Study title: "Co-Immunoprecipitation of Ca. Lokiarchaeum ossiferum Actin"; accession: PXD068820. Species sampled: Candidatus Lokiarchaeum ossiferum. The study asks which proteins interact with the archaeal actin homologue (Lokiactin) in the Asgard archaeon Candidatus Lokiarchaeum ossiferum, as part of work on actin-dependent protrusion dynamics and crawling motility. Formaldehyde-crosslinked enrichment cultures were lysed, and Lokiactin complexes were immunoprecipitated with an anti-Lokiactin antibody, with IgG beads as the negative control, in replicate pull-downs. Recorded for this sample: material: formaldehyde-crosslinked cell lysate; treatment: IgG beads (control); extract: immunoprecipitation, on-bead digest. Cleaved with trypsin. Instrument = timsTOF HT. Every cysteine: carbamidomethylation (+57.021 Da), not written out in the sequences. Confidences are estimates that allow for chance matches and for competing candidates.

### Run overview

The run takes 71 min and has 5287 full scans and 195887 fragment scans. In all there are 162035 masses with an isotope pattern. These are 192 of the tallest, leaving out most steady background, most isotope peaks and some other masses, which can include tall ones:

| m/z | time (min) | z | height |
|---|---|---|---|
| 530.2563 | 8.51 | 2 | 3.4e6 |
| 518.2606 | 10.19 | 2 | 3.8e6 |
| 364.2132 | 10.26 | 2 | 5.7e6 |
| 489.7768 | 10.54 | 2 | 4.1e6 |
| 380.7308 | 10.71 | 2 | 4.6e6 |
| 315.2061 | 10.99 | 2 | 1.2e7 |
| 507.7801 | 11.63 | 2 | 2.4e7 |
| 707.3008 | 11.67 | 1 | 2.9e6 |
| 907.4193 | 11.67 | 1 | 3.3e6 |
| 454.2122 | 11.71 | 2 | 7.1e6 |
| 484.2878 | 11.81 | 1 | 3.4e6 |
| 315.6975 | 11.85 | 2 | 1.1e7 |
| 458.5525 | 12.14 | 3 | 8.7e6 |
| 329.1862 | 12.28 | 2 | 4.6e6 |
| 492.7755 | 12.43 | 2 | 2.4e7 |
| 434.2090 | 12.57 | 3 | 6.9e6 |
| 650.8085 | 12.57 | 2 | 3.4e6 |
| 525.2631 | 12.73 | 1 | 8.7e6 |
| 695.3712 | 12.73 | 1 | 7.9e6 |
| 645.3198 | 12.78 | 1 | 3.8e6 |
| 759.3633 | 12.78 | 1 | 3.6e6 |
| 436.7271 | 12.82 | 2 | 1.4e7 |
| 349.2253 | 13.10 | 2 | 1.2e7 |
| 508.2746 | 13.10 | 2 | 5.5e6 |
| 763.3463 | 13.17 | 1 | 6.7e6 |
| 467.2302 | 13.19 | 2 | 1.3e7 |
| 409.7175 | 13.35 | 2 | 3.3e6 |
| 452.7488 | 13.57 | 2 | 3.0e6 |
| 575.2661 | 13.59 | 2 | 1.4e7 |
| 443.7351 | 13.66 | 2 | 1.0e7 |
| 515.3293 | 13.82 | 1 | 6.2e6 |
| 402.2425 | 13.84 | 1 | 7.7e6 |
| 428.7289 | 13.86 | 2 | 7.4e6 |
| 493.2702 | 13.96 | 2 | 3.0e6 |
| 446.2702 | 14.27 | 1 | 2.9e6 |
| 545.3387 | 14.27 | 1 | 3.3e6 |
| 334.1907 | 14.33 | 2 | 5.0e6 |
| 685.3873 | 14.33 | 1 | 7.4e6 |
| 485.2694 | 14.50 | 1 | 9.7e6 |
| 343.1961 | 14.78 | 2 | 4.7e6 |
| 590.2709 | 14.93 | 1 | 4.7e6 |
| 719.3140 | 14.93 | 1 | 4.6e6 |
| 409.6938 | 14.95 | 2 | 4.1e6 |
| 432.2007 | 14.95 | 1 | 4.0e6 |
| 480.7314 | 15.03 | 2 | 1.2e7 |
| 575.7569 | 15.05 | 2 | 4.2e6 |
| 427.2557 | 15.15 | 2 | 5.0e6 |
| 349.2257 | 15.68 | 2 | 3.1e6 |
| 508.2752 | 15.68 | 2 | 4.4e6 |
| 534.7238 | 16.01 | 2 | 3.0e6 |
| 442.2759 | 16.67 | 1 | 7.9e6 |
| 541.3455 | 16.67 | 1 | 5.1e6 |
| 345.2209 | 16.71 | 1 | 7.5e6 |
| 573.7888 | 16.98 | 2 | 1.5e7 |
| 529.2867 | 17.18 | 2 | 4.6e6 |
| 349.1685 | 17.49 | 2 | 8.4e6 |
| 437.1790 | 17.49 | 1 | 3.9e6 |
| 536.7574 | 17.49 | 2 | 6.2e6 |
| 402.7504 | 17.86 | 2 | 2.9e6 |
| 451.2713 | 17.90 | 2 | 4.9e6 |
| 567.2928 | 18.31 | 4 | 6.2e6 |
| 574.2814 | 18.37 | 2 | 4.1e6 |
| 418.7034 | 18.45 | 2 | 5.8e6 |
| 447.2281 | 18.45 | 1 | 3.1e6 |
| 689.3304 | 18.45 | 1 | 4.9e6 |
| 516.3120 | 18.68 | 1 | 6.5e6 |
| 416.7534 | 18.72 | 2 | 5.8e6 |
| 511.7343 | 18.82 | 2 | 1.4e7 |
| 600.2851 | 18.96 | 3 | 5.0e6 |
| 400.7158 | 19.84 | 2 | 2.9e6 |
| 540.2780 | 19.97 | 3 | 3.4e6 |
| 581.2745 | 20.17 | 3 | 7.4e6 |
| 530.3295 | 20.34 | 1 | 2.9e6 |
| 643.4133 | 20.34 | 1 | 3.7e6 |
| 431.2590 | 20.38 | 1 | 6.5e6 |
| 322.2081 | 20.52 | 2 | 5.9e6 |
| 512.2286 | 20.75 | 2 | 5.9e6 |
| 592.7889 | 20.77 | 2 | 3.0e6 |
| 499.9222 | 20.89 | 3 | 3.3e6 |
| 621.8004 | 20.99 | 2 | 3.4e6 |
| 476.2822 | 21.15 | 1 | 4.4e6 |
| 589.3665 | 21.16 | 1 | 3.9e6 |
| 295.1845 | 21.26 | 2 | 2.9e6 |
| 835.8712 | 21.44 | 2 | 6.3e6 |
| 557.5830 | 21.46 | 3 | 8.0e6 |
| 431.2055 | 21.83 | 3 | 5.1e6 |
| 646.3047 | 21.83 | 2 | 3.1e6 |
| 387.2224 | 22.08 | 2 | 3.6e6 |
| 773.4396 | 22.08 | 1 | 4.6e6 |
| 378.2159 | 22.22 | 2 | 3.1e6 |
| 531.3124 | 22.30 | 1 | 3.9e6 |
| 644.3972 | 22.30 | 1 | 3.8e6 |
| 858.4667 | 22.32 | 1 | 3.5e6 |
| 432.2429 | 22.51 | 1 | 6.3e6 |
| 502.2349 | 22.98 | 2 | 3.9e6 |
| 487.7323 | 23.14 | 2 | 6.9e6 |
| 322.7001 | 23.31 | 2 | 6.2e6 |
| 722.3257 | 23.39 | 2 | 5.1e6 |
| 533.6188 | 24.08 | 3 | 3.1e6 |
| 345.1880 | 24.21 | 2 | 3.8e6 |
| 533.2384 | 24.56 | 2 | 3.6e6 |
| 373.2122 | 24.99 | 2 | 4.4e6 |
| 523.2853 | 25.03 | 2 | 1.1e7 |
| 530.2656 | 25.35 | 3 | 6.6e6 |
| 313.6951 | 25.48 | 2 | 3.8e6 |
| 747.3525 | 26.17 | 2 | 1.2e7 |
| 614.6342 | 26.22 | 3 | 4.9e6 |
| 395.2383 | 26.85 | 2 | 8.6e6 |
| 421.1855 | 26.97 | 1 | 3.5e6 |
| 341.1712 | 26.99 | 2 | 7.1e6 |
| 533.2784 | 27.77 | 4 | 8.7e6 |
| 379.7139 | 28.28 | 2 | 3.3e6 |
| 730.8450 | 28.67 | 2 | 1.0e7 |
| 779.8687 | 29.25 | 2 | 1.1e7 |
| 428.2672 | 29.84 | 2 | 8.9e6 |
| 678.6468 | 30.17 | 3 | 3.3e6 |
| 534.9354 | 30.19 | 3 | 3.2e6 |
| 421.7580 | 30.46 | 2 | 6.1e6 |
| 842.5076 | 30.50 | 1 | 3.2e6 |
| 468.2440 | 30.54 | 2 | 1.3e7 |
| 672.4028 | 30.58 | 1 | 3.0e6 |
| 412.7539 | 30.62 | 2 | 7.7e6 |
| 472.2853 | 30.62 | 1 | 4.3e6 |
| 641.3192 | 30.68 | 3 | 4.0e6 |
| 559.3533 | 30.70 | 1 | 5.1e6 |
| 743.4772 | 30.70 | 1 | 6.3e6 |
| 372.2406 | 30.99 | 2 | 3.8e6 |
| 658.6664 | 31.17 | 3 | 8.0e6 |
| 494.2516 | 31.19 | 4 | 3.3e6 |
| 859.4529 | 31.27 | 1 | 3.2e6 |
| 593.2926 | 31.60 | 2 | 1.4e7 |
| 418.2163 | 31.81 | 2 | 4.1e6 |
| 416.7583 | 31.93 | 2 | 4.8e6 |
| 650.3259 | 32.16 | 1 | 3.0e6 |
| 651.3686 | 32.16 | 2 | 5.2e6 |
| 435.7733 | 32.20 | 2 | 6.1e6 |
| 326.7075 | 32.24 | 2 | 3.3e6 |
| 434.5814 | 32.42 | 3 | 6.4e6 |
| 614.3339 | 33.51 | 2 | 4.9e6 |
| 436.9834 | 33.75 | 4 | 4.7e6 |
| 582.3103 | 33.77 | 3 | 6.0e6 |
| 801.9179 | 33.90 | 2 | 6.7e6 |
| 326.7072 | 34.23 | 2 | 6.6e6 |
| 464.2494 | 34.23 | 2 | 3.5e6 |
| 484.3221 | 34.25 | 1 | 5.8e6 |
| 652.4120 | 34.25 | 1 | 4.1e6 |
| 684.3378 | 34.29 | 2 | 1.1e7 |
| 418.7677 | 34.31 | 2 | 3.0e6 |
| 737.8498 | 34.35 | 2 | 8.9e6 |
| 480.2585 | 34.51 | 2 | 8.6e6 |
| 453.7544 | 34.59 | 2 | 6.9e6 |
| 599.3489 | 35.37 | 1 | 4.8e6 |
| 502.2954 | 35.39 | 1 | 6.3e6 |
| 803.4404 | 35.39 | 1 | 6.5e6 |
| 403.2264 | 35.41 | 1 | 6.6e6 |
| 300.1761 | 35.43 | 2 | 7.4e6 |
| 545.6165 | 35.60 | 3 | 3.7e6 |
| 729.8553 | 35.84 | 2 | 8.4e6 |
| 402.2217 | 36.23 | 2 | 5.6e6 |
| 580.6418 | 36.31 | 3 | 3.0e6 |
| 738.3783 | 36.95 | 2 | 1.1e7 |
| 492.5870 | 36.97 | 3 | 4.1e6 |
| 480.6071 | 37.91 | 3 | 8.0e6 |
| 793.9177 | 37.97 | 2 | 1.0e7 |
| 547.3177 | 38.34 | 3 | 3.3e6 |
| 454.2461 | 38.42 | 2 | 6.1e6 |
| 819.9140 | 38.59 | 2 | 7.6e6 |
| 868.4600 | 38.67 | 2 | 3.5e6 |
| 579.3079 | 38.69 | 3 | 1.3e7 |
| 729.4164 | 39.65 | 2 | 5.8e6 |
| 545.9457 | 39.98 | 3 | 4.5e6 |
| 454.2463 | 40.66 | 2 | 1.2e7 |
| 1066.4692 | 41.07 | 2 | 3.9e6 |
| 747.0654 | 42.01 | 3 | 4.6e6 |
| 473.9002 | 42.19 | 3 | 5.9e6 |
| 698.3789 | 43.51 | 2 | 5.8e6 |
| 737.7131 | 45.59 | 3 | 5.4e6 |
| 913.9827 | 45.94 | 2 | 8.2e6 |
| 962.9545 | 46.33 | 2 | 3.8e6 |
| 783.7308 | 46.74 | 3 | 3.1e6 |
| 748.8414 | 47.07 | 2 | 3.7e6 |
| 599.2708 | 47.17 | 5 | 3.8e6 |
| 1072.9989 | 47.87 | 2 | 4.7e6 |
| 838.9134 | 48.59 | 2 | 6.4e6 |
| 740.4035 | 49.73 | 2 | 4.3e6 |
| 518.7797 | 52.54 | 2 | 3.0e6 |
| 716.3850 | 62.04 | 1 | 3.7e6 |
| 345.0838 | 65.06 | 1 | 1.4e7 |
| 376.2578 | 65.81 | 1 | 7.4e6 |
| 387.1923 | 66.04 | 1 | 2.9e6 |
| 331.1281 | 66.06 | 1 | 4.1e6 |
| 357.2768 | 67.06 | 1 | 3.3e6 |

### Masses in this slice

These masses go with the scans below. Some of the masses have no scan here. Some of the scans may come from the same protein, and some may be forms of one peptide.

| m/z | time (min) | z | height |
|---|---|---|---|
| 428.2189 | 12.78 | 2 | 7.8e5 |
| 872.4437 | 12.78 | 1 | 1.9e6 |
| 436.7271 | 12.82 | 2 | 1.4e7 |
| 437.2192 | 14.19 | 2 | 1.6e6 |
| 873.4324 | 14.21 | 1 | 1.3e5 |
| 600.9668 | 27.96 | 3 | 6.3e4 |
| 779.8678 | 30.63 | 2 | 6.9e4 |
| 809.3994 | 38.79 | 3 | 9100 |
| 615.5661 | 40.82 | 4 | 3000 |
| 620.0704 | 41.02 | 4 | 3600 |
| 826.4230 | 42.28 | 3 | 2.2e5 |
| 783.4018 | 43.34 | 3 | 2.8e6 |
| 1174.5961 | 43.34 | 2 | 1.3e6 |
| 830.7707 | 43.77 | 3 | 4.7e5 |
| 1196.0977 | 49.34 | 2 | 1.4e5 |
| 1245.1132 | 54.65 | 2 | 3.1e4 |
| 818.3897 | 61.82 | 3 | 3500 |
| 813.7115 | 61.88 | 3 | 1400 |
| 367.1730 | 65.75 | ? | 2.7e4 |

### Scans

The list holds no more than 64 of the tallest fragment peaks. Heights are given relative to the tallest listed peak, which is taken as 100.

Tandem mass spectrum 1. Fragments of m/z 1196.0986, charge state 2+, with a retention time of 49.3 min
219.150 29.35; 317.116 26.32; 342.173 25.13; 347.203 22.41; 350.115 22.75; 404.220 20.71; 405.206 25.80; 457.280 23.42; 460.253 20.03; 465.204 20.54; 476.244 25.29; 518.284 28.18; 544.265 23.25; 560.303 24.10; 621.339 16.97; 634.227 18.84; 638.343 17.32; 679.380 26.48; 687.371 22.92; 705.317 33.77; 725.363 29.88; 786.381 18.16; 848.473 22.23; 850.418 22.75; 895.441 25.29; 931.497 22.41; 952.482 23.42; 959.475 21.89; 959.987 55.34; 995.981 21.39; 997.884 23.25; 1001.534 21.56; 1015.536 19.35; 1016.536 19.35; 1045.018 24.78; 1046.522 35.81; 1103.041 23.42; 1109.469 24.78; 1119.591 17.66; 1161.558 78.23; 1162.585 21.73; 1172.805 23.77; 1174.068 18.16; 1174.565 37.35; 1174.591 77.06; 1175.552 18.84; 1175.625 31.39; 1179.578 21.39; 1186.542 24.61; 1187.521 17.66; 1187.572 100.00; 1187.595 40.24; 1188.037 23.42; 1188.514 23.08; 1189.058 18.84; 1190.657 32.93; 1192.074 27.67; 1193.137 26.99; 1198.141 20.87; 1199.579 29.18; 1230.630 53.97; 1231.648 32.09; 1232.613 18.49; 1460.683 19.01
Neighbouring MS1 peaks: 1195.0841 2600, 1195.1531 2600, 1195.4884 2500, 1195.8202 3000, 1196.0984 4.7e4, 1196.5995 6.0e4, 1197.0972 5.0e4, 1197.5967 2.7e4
Best candidate: no peptide assigned

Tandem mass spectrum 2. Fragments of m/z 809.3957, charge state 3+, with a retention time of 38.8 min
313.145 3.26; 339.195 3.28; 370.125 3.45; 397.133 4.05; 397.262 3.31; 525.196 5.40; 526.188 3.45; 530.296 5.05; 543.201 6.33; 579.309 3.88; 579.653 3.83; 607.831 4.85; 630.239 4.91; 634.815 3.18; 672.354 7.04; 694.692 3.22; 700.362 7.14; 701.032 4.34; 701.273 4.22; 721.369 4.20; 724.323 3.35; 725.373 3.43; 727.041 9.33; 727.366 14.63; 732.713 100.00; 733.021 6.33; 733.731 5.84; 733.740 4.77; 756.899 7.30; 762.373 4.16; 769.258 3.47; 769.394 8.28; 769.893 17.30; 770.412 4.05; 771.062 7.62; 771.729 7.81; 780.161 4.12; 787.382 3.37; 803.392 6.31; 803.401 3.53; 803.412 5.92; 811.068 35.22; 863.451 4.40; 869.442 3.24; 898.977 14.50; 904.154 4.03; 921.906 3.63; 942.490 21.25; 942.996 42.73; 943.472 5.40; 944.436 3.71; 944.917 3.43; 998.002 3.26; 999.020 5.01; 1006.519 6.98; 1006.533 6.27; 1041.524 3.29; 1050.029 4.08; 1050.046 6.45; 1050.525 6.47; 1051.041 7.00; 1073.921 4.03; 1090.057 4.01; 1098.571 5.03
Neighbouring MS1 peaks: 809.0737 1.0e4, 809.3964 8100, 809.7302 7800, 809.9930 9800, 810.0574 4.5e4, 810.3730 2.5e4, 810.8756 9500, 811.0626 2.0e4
Best candidate: DDPSQSANVLGEAQKLND[+14.0157]SQAPK, probability 0.15; or DDPSQSANVLGEAQK[+14.0157]LNDSQAPK, probability 0.15; or DDPSQSANVLGE[+14.0157]AQKLNDSQAPK, probability 0.10
From: Immunoglobulin G-binding protein A (spa, P38507, Staphylococcus aureus), a common contaminant, if the peptide is right
Explained peaks, taking the likeliest candidate: {"397.133": "b4-H2O", "525.196": "b5-H2O", "526.188": "b5-NH3", "530.296": "y5", "543.201": "b5", "630.239": "b6", "700.362": "y13 2+", "701.273": "b7", "732.713": "y21 3+", "756.899": "y14 2+", "803.392": "p-H2O 3+", "863.451": "y16 2+", "869.442": "y8-NH3", "898.977": "y17 2+", "942.490": "y18 2+", "942.996": "y18 2+ iso1", "998.002": "y19-NH3 2+", "1006.519": "y19 2+", "1041.524": "y20-NH3 2+", "1050.046": "y20 2+", "1090.057": "y21-NH3 2+", "1098.571": "y21 2+"}

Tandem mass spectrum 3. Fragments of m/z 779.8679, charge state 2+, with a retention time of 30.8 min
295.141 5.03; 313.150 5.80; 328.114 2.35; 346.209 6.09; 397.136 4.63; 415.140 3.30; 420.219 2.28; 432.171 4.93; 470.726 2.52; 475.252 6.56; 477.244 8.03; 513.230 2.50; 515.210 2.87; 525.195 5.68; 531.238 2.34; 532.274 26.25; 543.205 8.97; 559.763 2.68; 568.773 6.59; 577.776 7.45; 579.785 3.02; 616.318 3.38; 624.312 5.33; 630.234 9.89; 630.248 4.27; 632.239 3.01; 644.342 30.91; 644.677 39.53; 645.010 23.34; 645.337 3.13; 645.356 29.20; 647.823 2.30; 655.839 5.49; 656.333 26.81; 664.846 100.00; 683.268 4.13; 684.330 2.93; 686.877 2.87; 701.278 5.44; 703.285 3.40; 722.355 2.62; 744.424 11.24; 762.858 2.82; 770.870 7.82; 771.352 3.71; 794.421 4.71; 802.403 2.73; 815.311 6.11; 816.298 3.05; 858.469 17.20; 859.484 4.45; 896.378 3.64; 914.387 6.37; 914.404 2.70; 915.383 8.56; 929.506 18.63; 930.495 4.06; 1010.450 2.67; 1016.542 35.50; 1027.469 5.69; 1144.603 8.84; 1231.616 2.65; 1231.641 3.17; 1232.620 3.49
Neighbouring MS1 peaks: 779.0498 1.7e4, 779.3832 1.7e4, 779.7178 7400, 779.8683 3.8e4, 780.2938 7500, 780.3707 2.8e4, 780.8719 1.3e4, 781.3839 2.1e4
Best candidate: DDPSQSANVLGEAQK, probability 0.99
From: Immunoglobulin G-binding protein A (spa, P38507, Staphylococcus aureus), a common contaminant
Explained peaks: {"295.141": "int(PSQ-H2O)", "313.150": "int(PSQ)", "328.114": "b3", "346.209": "y3", "397.136": "b4-H2O", "415.140": "b4", "475.252": "y4", "515.210": "a5", "525.195": "b5-H2O", "532.274": "y5", "543.205": "b5", "616.318": "y12 2+", "630.234": "b6", "645.356": "y6", "655.839": "y13-H2O 2+", "656.333": "y13-NH3 2+", "664.846": "y13 2+", "683.268": "b7-H2O", "701.278": "b7", "722.355": "y14 2+", "744.424": "y7", "770.870": "p-H2O 2+", "771.352": "p-NH3 2+", "815.311": "b8", "858.469": "y8", "896.378": "b9-H2O", "914.387": "b9", "929.506": "y9", "1010.450": "b10-NH3", "1016.542": "y10", "1027.469": "b10", "1144.603": "y11", "1231.616": "y12", "1232.620": "y12 iso1"}

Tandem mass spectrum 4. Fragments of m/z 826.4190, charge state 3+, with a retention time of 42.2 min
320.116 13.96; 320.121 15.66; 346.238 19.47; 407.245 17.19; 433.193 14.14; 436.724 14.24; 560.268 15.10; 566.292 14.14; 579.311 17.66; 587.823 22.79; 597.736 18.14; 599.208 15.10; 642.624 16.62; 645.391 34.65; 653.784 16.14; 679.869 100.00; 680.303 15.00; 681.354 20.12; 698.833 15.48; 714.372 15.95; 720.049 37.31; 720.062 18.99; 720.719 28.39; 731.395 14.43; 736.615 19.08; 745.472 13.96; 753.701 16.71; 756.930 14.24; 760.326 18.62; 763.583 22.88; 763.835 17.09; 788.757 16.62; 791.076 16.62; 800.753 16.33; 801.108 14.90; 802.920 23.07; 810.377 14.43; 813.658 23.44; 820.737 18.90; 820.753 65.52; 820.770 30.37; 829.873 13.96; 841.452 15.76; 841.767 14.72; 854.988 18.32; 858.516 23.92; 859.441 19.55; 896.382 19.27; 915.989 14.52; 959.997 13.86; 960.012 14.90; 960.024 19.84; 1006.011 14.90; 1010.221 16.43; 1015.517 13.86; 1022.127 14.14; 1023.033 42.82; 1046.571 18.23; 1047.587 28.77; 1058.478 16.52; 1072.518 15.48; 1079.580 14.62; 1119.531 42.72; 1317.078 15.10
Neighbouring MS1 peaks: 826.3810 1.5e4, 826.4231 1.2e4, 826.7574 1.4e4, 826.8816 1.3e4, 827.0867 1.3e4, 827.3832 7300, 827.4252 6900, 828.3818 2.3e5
Best candidate: N[+0.9840]GFIQSLKDDPSQSTNVLGEAKK, probability 0.80
From: Immunoglobulin G-binding protein A (spa, P38507, Staphylococcus aureus), a common contaminant, if the peptide is right
Explained peaks: {"320.121": "b3", "346.238": "y3", "436.724": "b8-NH3 2+", "560.268": "b10 2+", "579.311": "y11-NH3 2+", "587.823": "y11 2+", "645.391": "y6", "679.869": "y13 2+", "720.049": "y20 3+", "810.377": "b15 2+", "820.753": "p-NH3 3+", "858.516": "y8", "1023.033": "y19 2+", "1046.571": "y10", "1079.580": "y20 2+", "1119.531": "b10"}

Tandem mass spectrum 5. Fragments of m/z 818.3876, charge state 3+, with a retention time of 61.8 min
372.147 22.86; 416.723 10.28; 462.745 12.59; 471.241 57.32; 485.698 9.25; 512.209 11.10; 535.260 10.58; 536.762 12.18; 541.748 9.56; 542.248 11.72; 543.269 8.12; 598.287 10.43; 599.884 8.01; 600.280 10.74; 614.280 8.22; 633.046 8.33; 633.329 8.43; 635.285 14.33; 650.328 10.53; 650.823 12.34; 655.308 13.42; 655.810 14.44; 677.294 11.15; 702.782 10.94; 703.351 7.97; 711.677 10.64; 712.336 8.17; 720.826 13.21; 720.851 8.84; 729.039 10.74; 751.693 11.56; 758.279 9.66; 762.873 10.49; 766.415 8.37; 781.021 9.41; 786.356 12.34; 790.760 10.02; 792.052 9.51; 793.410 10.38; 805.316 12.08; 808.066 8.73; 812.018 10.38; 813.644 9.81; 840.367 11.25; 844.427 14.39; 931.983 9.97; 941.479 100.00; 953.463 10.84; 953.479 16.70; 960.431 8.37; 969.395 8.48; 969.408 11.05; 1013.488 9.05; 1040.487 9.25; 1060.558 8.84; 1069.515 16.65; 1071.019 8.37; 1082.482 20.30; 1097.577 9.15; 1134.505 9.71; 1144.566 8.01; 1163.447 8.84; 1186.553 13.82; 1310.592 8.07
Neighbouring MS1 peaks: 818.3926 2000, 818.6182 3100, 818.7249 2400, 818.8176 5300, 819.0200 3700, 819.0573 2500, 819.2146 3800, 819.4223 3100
Best candidate: DQQSAFYEILNMPNLNE[+14.0157]EQR, probability 0.20; or DQQSAFYEILNMPNLNEE[+14.0157]QR, probability 0.20
From: Immunoglobulin G-binding protein A (spa, P38507, Staphylococcus aureus), a common contaminant, if the peptide is right
Explained peaks, taking the likeliest candidate: {"372.147": "b3", "512.209": "b5-H2O", "677.294": "b6", "840.367": "b7", "953.463": "y15-H2O 2+", "969.395": "b8", "1013.488": "y8", "1082.482": "b9"}

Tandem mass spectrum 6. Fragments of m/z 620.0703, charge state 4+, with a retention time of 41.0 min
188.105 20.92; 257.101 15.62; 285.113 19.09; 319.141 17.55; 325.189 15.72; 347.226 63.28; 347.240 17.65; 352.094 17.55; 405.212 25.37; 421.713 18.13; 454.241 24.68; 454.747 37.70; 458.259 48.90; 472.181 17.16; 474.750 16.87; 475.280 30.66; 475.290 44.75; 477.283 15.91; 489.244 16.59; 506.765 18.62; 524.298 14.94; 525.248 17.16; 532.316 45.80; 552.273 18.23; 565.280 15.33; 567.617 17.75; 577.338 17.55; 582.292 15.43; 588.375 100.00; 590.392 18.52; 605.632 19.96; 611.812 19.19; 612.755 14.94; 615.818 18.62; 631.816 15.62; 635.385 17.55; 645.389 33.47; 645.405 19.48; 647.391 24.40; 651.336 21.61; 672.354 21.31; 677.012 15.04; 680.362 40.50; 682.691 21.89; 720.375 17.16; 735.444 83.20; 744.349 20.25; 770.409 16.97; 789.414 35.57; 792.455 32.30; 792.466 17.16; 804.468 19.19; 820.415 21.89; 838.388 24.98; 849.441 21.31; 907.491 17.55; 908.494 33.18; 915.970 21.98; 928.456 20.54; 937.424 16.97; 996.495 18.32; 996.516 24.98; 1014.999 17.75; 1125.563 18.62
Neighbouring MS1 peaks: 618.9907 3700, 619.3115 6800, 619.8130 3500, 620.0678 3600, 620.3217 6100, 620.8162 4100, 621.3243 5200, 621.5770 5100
Best candidate: NGFIQSLKDDPSQSTN[+0.9840]VLGEAKK, probability 0.50; or NGFIQSLKDDPSQ[+0.9840]STNVLGEAKK, probability 0.20
From: Immunoglobulin G-binding protein A (spa, P38507, Staphylococcus aureus), a common contaminant, if the peptide is right
Explained peaks, taking the likeliest candidate: {"319.141": "b3", "458.259": "y4-NH3", "475.290": "y4", "532.316": "y5", "615.818": "p-NH3 4+", "645.389": "y6", "680.362": "y13 2+", "682.691": "y19 3+", "720.375": "y20 3+", "915.970": "y17 2+", "1014.999": "y19-NH3 2+"}

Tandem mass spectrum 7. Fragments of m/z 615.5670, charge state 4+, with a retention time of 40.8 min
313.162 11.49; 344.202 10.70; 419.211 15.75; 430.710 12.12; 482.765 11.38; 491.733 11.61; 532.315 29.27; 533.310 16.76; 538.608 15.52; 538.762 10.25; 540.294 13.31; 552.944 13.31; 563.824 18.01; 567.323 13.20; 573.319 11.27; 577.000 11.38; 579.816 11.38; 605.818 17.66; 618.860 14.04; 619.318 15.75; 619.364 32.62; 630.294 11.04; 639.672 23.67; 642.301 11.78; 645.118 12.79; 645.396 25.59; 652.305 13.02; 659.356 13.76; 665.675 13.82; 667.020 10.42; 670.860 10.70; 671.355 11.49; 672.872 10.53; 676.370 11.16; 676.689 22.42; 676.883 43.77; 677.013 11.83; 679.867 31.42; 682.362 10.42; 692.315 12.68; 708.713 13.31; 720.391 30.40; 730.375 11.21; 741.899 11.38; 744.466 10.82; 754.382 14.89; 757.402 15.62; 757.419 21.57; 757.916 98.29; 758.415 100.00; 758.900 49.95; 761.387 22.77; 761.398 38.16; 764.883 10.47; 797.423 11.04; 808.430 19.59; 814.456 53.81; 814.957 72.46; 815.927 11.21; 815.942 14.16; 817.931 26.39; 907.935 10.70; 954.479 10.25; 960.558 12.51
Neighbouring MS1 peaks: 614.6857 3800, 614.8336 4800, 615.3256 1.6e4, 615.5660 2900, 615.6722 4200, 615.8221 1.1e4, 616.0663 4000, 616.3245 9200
Best candidate: N[-17.0265]GFIQSLKDDPSQSTNVLGEAKK, probability 0.15; or NGFIQSLKDDPSQSTN[-17.0265]VLGEAKK, probability 0.10; or NGFIQ[-17.0265]SLKDDPSQSTNVLGEAKK, probability 0.05; or NGFIQSLKDDPSQ[-17.0265]STNVLGEAKK, probability 0.05
From: Immunoglobulin G-binding protein A (spa, P38507, Staphylococcus aureus), a common contaminant, if the peptide is right
Explained peaks, taking the likeliest candidate: {"532.315": "y5", "540.294": "y20 4+", "630.294": "b6", "639.672": "y18 3+", "645.396": "y6", "670.860": "y13-H2O 2+", "671.355": "y13-NH3 2+", "679.867": "y13 2+", "682.362": "y19 3+", "744.466": "y7", "907.935": "b17 2+"}

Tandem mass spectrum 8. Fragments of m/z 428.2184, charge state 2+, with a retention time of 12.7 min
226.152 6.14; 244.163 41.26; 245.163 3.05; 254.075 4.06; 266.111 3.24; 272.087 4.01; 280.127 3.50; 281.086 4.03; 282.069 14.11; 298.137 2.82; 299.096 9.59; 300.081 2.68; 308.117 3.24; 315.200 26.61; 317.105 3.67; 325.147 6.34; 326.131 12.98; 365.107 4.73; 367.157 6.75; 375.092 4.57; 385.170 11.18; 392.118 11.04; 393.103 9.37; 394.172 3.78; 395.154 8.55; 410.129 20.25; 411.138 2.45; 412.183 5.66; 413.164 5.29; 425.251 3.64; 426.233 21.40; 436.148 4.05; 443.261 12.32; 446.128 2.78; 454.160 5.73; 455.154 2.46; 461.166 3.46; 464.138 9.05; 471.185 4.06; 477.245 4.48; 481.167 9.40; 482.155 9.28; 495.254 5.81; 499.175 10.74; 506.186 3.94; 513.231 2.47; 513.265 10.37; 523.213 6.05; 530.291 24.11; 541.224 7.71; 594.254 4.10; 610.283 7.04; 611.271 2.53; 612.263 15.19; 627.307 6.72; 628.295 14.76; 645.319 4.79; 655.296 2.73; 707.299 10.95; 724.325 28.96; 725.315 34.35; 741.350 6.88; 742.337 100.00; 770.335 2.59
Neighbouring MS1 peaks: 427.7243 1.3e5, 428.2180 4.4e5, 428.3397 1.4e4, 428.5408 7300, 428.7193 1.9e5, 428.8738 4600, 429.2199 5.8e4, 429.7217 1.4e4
Best candidate: not identified

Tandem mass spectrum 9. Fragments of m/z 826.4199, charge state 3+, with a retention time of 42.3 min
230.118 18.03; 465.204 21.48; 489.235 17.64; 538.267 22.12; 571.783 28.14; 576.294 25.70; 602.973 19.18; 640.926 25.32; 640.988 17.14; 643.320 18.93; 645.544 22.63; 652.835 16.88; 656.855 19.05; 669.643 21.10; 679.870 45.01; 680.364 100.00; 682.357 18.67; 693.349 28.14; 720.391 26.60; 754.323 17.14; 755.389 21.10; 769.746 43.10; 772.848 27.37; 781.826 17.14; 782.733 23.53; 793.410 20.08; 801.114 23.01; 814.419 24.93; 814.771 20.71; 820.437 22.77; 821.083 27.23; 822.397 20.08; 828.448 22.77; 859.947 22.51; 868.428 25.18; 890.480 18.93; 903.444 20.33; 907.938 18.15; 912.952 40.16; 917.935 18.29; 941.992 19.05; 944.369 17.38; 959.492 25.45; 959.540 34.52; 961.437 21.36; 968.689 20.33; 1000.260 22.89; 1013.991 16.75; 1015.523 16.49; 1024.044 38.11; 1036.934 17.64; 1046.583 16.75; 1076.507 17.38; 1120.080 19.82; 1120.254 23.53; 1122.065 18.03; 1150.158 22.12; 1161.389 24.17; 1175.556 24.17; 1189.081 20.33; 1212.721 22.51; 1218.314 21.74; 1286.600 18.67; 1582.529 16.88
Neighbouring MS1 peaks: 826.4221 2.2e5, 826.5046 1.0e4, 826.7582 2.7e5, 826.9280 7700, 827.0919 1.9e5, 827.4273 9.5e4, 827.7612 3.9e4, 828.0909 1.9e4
Best candidate: N[+0.9840]GFIQSLKDDPSQSTNVLGEAKK, probability 0.30; or NGFIQSLKDDPSQ[+0.9840]STNVLGEAKK, probability 0.20
From: Immunoglobulin G-binding protein A (spa, P38507, Staphylococcus aureus), a common contaminant, if the peptide is right
Explained peaks, taking the likeliest candidate: {"679.870": "y13 2+", "907.938": "b17-H2O 2+", "959.540": "y9", "1046.583": "y10", "1286.600": "b12-NH3"}

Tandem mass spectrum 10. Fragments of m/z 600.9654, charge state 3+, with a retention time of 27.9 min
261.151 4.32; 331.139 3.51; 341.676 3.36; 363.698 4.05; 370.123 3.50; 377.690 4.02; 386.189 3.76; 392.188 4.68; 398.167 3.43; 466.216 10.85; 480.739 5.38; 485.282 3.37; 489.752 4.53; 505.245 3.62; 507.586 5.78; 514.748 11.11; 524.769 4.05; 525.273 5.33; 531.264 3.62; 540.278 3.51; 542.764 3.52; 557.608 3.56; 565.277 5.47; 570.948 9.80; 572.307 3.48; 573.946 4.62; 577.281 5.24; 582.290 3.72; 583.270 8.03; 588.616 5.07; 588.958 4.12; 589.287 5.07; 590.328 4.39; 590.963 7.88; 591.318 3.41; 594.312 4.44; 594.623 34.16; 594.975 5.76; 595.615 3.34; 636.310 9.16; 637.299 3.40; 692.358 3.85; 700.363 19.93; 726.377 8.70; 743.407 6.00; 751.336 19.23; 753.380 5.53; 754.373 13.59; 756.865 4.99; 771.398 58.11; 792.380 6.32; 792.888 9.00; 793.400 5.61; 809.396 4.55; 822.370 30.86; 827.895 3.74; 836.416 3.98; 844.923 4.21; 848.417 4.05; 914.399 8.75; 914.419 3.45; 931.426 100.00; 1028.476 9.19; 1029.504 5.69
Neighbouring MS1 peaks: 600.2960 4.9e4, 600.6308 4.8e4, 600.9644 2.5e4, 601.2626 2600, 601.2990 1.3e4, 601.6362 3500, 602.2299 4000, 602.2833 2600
Best candidate: not identified

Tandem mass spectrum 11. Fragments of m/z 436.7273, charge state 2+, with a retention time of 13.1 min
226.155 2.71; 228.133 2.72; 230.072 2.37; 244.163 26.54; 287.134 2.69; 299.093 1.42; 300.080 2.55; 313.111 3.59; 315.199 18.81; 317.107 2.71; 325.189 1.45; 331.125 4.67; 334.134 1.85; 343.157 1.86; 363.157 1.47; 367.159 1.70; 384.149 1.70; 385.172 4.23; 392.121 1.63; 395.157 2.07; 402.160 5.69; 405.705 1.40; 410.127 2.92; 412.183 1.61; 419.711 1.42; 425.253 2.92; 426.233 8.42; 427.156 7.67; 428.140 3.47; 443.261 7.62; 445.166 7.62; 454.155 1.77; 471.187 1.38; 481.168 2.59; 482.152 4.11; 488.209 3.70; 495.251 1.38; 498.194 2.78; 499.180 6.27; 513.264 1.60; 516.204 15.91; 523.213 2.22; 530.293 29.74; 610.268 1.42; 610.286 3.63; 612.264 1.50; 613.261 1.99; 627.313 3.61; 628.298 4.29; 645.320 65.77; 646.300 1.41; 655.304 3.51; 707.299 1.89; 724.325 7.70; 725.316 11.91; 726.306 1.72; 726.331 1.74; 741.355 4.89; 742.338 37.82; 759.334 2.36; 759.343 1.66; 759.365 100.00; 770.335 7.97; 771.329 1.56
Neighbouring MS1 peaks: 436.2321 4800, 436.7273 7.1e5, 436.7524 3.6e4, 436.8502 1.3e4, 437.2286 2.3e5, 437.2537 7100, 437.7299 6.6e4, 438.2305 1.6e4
Best candidate: LNDSQAPK, probability 0.99
From: Immunoglobulin G-binding protein A (spa, P38507, Staphylococcus aureus), a common contaminant
Explained peaks: {"226.155": "y2-H2O", "228.133": "b2", "244.163": "y2", "287.134": "int(SQA)", "313.111": "int(DSQ-H2O)", "315.199": "y3", "317.107": "int(NDS)", "331.125": "int(DSQ)", "343.157": "b3", "402.160": "int(DSQA)", "412.183": "b4-H2O", "426.233": "y4-NH3", "443.261": "y4", "445.166": "int(NDSQ)", "513.264": "y5-NH3", "530.293": "y5", "612.264": "b6-NH3", "627.313": "y6-H2O", "628.298": "y6-NH3", "645.320": "y6", "726.331": "b7", "741.355": "y7-H2O", "742.338": "y7-NH3", "759.365": "y7"}

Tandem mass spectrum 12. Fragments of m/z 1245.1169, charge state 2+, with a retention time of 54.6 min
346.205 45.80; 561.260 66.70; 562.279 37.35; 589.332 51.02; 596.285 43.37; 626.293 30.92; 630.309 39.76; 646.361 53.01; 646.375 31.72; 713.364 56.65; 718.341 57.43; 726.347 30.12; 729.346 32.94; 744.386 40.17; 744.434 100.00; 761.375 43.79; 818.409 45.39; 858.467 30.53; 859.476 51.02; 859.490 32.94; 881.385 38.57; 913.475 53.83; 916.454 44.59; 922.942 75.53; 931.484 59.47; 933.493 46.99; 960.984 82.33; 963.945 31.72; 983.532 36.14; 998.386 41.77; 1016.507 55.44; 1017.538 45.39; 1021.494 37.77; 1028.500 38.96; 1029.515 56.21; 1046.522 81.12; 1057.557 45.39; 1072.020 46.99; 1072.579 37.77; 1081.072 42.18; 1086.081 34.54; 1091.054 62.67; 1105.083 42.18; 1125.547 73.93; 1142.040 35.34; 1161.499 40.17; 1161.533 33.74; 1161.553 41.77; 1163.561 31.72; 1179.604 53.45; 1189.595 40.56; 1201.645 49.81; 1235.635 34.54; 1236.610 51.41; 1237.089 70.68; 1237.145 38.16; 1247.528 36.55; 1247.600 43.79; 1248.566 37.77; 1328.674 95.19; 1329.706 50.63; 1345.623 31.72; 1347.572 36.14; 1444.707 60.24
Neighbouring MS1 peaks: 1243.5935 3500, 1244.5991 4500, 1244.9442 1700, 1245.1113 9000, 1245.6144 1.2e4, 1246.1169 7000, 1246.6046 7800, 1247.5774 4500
Best candidate: not identified

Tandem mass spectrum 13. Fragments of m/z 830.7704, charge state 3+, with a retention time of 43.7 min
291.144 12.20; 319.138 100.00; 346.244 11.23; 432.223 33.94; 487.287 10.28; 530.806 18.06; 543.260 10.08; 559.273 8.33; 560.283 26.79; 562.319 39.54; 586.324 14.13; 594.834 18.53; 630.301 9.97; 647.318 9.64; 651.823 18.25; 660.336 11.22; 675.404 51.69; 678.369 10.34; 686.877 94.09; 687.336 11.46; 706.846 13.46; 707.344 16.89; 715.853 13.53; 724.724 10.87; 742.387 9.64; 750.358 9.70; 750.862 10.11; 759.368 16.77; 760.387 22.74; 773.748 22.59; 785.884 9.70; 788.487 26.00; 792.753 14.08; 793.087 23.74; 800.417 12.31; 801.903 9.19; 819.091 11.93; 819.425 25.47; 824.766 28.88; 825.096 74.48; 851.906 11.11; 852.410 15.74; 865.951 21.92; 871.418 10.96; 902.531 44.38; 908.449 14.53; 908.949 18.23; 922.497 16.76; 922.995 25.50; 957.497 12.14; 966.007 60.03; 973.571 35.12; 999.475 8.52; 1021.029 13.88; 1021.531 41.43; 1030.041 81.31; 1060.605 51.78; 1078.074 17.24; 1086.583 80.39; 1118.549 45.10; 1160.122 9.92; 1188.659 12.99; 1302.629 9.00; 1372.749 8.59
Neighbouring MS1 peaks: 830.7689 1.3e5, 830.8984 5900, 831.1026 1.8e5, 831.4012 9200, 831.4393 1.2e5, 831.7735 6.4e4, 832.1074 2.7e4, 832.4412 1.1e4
Best candidate: NGFIQSLKDDPSQSTNVLGE[+14.0157]AKK, probability 0.60; or NGFIQSLKDDPSQSTNVLGEAK[+14.0157]K, probability 0.25
From: Immunoglobulin G-binding protein A (spa, P38507, Staphylococcus aureus), a common contaminant, if the peptide is right
Explained peaks, taking the likeliest candidate: {"291.144": "a3", "319.138": "b3", "346.244": "y3", "432.223": "b4", "487.287": "y9 2+", "530.806": "y10 2+", "543.260": "b5-NH3", "560.283": "b5", "586.324": "y11-NH3 2+", "594.834": "y11 2+", "647.318": "b6", "651.823": "b12 2+", "678.369": "y13-NH3 2+", "686.877": "y13 2+", "706.846": "b13-H2O 2+", "707.344": "b13-NH3 2+", "715.853": "b13 2+", "724.724": "y20 3+", "742.387": "b7-H2O", "750.358": "b14-H2O 2+", "750.862": "b14-NH3 2+", "759.368": "b14 2+", "773.748": "y21 3+", "792.753": "y22 3+", "793.087": "y22 3+ iso1", "801.903": "y15 2+", "824.766": "p-H2O 3+", "825.096": "p-NH3 3+", "865.951": "y16 2+", "922.497": "y17 2+", "922.995": "y17 2+ iso1", "957.497": "y18-NH3 2+", "966.007": "y18 2+", "973.571": "y9", "1021.029": "y19-H2O 2+", "1021.531": "y19-NH3 2+", "1030.041": "y19 2+", "1060.605": "y10", "1078.074": "y20-NH3 2+", "1086.583": "y20 2+", "1118.549": "b10", "1160.122": "y21 2+", "1188.659": "y11", "1302.629": "b12", "1372.749": "y13"}

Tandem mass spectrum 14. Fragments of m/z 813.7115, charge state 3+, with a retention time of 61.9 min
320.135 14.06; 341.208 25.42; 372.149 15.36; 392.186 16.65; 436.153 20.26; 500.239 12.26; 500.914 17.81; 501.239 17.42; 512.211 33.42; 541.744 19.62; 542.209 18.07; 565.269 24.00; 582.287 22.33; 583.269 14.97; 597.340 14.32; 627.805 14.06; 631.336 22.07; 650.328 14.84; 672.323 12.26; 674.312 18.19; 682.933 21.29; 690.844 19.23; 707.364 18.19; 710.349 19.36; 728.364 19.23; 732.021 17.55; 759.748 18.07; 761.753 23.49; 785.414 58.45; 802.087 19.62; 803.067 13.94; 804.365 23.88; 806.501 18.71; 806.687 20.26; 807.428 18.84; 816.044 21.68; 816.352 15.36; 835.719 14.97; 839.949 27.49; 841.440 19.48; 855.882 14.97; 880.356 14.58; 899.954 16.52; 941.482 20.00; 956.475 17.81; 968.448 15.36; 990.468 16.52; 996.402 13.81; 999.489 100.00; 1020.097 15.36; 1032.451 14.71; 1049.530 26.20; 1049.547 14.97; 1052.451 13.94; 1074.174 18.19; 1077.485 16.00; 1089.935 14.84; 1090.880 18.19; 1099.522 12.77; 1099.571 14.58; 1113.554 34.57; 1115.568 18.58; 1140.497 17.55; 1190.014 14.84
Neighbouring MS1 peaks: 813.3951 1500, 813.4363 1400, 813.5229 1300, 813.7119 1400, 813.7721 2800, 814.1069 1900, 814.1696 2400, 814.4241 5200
Best candidate: DQQSAFYEILNMPNLNEEQR, probability 0.60
From: Immunoglobulin G-binding protein A (spa, P38507, Staphylococcus aureus), a common contaminant, if the peptide is right
Explained peaks: {"372.149": "b3", "500.239": "y8 2+", "512.211": "b5-H2O", "999.489": "y8"}

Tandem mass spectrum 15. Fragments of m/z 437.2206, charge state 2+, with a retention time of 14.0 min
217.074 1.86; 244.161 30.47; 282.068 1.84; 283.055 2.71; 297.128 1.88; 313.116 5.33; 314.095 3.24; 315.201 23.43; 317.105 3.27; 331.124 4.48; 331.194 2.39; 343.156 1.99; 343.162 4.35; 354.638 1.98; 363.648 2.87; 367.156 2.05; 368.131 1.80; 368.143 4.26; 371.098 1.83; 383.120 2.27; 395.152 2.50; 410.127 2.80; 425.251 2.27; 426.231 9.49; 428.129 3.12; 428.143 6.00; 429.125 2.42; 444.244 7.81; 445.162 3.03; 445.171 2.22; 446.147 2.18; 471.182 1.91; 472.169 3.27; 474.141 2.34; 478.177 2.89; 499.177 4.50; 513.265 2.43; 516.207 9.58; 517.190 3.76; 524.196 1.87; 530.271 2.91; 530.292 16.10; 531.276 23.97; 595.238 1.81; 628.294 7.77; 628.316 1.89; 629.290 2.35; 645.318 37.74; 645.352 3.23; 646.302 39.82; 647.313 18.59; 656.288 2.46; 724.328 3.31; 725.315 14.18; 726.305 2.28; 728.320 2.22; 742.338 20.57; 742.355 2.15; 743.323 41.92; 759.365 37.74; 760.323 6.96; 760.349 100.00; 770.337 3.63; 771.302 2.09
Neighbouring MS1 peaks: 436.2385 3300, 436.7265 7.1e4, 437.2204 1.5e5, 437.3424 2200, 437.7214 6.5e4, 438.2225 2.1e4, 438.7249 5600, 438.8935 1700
Relative to scan 11, the neutral mass is about 0.99 Da heavier. Recurring here: that scan's b3, y2 and y3. Shifted by that mass: scan 11's y4 to 444.244, y5 to 531.276, y6 to 646.302, y7 to 760.349.
Best candidate: LNDSQ[+0.9840]APK, probability 0.98
From: Immunoglobulin G-binding protein A (spa, P38507, Staphylococcus aureus), a common contaminant
Explained peaks: {"244.161": "y2", "315.201": "y3", "317.105": "int(NDS)", "343.162": "b3", "426.231": "y4-H2O", "444.244": "y4", "446.147": "int(NDSQ[+0.9840])", "513.265": "y5-H2O", "531.276": "y5", "628.294": "y6-H2O", "646.302": "y6", "742.338": "y7-H2O", "743.323": "y7-NH3", "760.349": "y7"}

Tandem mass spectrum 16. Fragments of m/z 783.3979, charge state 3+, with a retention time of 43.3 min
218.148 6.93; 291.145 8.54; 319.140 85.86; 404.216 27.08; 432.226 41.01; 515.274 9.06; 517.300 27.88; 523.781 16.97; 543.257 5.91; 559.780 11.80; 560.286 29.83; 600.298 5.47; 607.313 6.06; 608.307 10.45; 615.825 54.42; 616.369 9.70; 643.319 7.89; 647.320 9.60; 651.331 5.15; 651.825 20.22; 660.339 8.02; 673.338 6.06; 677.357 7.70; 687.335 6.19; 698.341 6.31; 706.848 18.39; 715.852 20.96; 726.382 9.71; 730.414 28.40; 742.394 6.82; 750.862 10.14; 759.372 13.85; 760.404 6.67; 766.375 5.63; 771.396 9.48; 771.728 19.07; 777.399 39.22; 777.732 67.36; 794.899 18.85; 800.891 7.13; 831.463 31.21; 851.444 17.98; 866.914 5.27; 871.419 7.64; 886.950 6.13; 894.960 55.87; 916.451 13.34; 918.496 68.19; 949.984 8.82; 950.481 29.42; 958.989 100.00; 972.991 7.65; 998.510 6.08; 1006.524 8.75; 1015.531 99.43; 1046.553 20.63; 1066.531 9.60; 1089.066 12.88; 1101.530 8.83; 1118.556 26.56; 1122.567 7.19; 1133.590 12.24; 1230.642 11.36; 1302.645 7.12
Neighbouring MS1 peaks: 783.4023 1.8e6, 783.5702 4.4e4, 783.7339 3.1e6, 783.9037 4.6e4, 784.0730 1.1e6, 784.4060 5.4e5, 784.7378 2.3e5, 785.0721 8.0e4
Best candidate: NGFIQSLKDDPSQSTNVLGEAK, probability 0.99
From: Immunoglobulin G-binding protein A (spa, P38507, Staphylococcus aureus), a common contaminant
Explained peaks: {"218.148": "y2", "291.145": "a3", "319.140": "b3", "404.216": "y4", "432.226": "b4", "515.274": "y10-NH3 2+", "517.300": "y5", "523.781": "y10 2+", "543.257": "b5-NH3", "559.780": "b10 2+", "560.286": "b5", "607.313": "y12-NH3 2+", "608.307": "b11 2+", "615.825": "y12 2+", "616.369": "y6", "647.320": "b6", "651.825": "b12 2+", "673.338": "y13 2+", "677.357": "y19 3+", "706.848": "b13-H2O 2+", "715.852": "b13 2+", "726.382": "y20 3+", "730.414": "y7", "742.394": "b7-H2O", "750.862": "b14-NH3 2+", "759.372": "b14 2+", "760.404": "b7", "777.399": "p-H2O 3+", "777.732": "p-NH3 3+", "794.899": "y15 2+", "800.891": "b15-H2O 2+", "831.463": "y8", "851.444": "y16 2+", "866.914": "b16 2+", "894.960": "y17 2+", "916.451": "b17 2+", "918.496": "y9", "949.984": "y18-H2O 2+", "950.481": "y18-NH3 2+", "958.989": "y18 2+", "972.991": "b18 2+", "1006.524": "y19-H2O 2+", "1015.531": "y19 2+", "1046.553": "y10", "1089.066": "y20 2+", "1118.556": "b10", "1133.590": "y11", "1230.642": "y12", "1302.645": "b12"}

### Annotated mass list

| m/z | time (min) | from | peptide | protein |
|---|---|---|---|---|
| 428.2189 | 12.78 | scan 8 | unknown | - |
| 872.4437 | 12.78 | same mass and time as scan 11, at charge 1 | LNDSQAPK | spa of Staphylococcus aureus, a contaminant |
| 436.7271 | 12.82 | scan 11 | LNDSQAPK | spa of Staphylococcus aureus, a contaminant |
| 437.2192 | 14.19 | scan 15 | LNDSQ[+0.9840]APK | spa of Staphylococcus aureus, a contaminant |
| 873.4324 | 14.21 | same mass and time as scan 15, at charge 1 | LNDSQ[+0.9840]APK | spa of Staphylococcus aureus, a contaminant |
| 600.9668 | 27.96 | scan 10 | unknown | - |
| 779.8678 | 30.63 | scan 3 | DDPSQSANVLGEAQK | spa of Staphylococcus aureus, a contaminant |
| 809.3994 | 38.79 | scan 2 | DDPSQSANVLGEAQKLND[+14.0157]SQAPK (only a guess) | spa of Staphylococcus aureus, a contaminant, if the peptide is right |
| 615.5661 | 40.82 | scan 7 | N[-17.0265]GFIQSLKDDPSQSTNVLGEAKK (only a guess) | spa of Staphylococcus aureus, a contaminant, if the peptide is right |
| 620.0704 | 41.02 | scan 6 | NGFIQSLKDDPSQSTN[+0.9840]VLGEAKK (only a guess) | spa of Staphylococcus aureus, a contaminant, if the peptide is right |
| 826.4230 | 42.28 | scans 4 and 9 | N[+0.9840]GFIQSLKDDPSQSTNVLGEAKK (uncertain) | spa of Staphylococcus aureus, a contaminant, if the peptide is right |
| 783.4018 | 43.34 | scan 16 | NGFIQSLKDDPSQSTNVLGEAK | spa of Staphylococcus aureus, a contaminant |
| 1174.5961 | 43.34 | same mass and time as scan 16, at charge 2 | NGFIQSLKDDPSQSTNVLGEAK | spa of Staphylococcus aureus, a contaminant |
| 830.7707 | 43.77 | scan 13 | NGFIQSLKDDPSQSTNVLGE[+14.0157]AKK (uncertain) | spa of Staphylococcus aureus, a contaminant, if the peptide is right |
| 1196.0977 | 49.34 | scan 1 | unknown | - |
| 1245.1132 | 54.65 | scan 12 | unknown | - |
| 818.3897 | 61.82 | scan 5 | DQQSAFYEILNMPNLNE[+14.0157]EQR (only a guess) | spa of Staphylococcus aureus, a contaminant, if the peptide is right |
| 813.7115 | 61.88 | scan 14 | DQQSAFYEILNMPNLNEEQR (uncertain) | spa of Staphylococcus aureus, a contaminant, if the peptide is right |
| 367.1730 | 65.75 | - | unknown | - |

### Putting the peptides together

- Scans 3, 11, 15 and 16: 3 peptides of Immunoglobulin G-binding protein A (spa, P38507, Staphylococcus aureus), a common contaminant. These scans cover residues 70-92 and 123-144 of its 508 residues. Scans 2, 4, 5, 6, 7, 9, 13 and 14 may belong here too.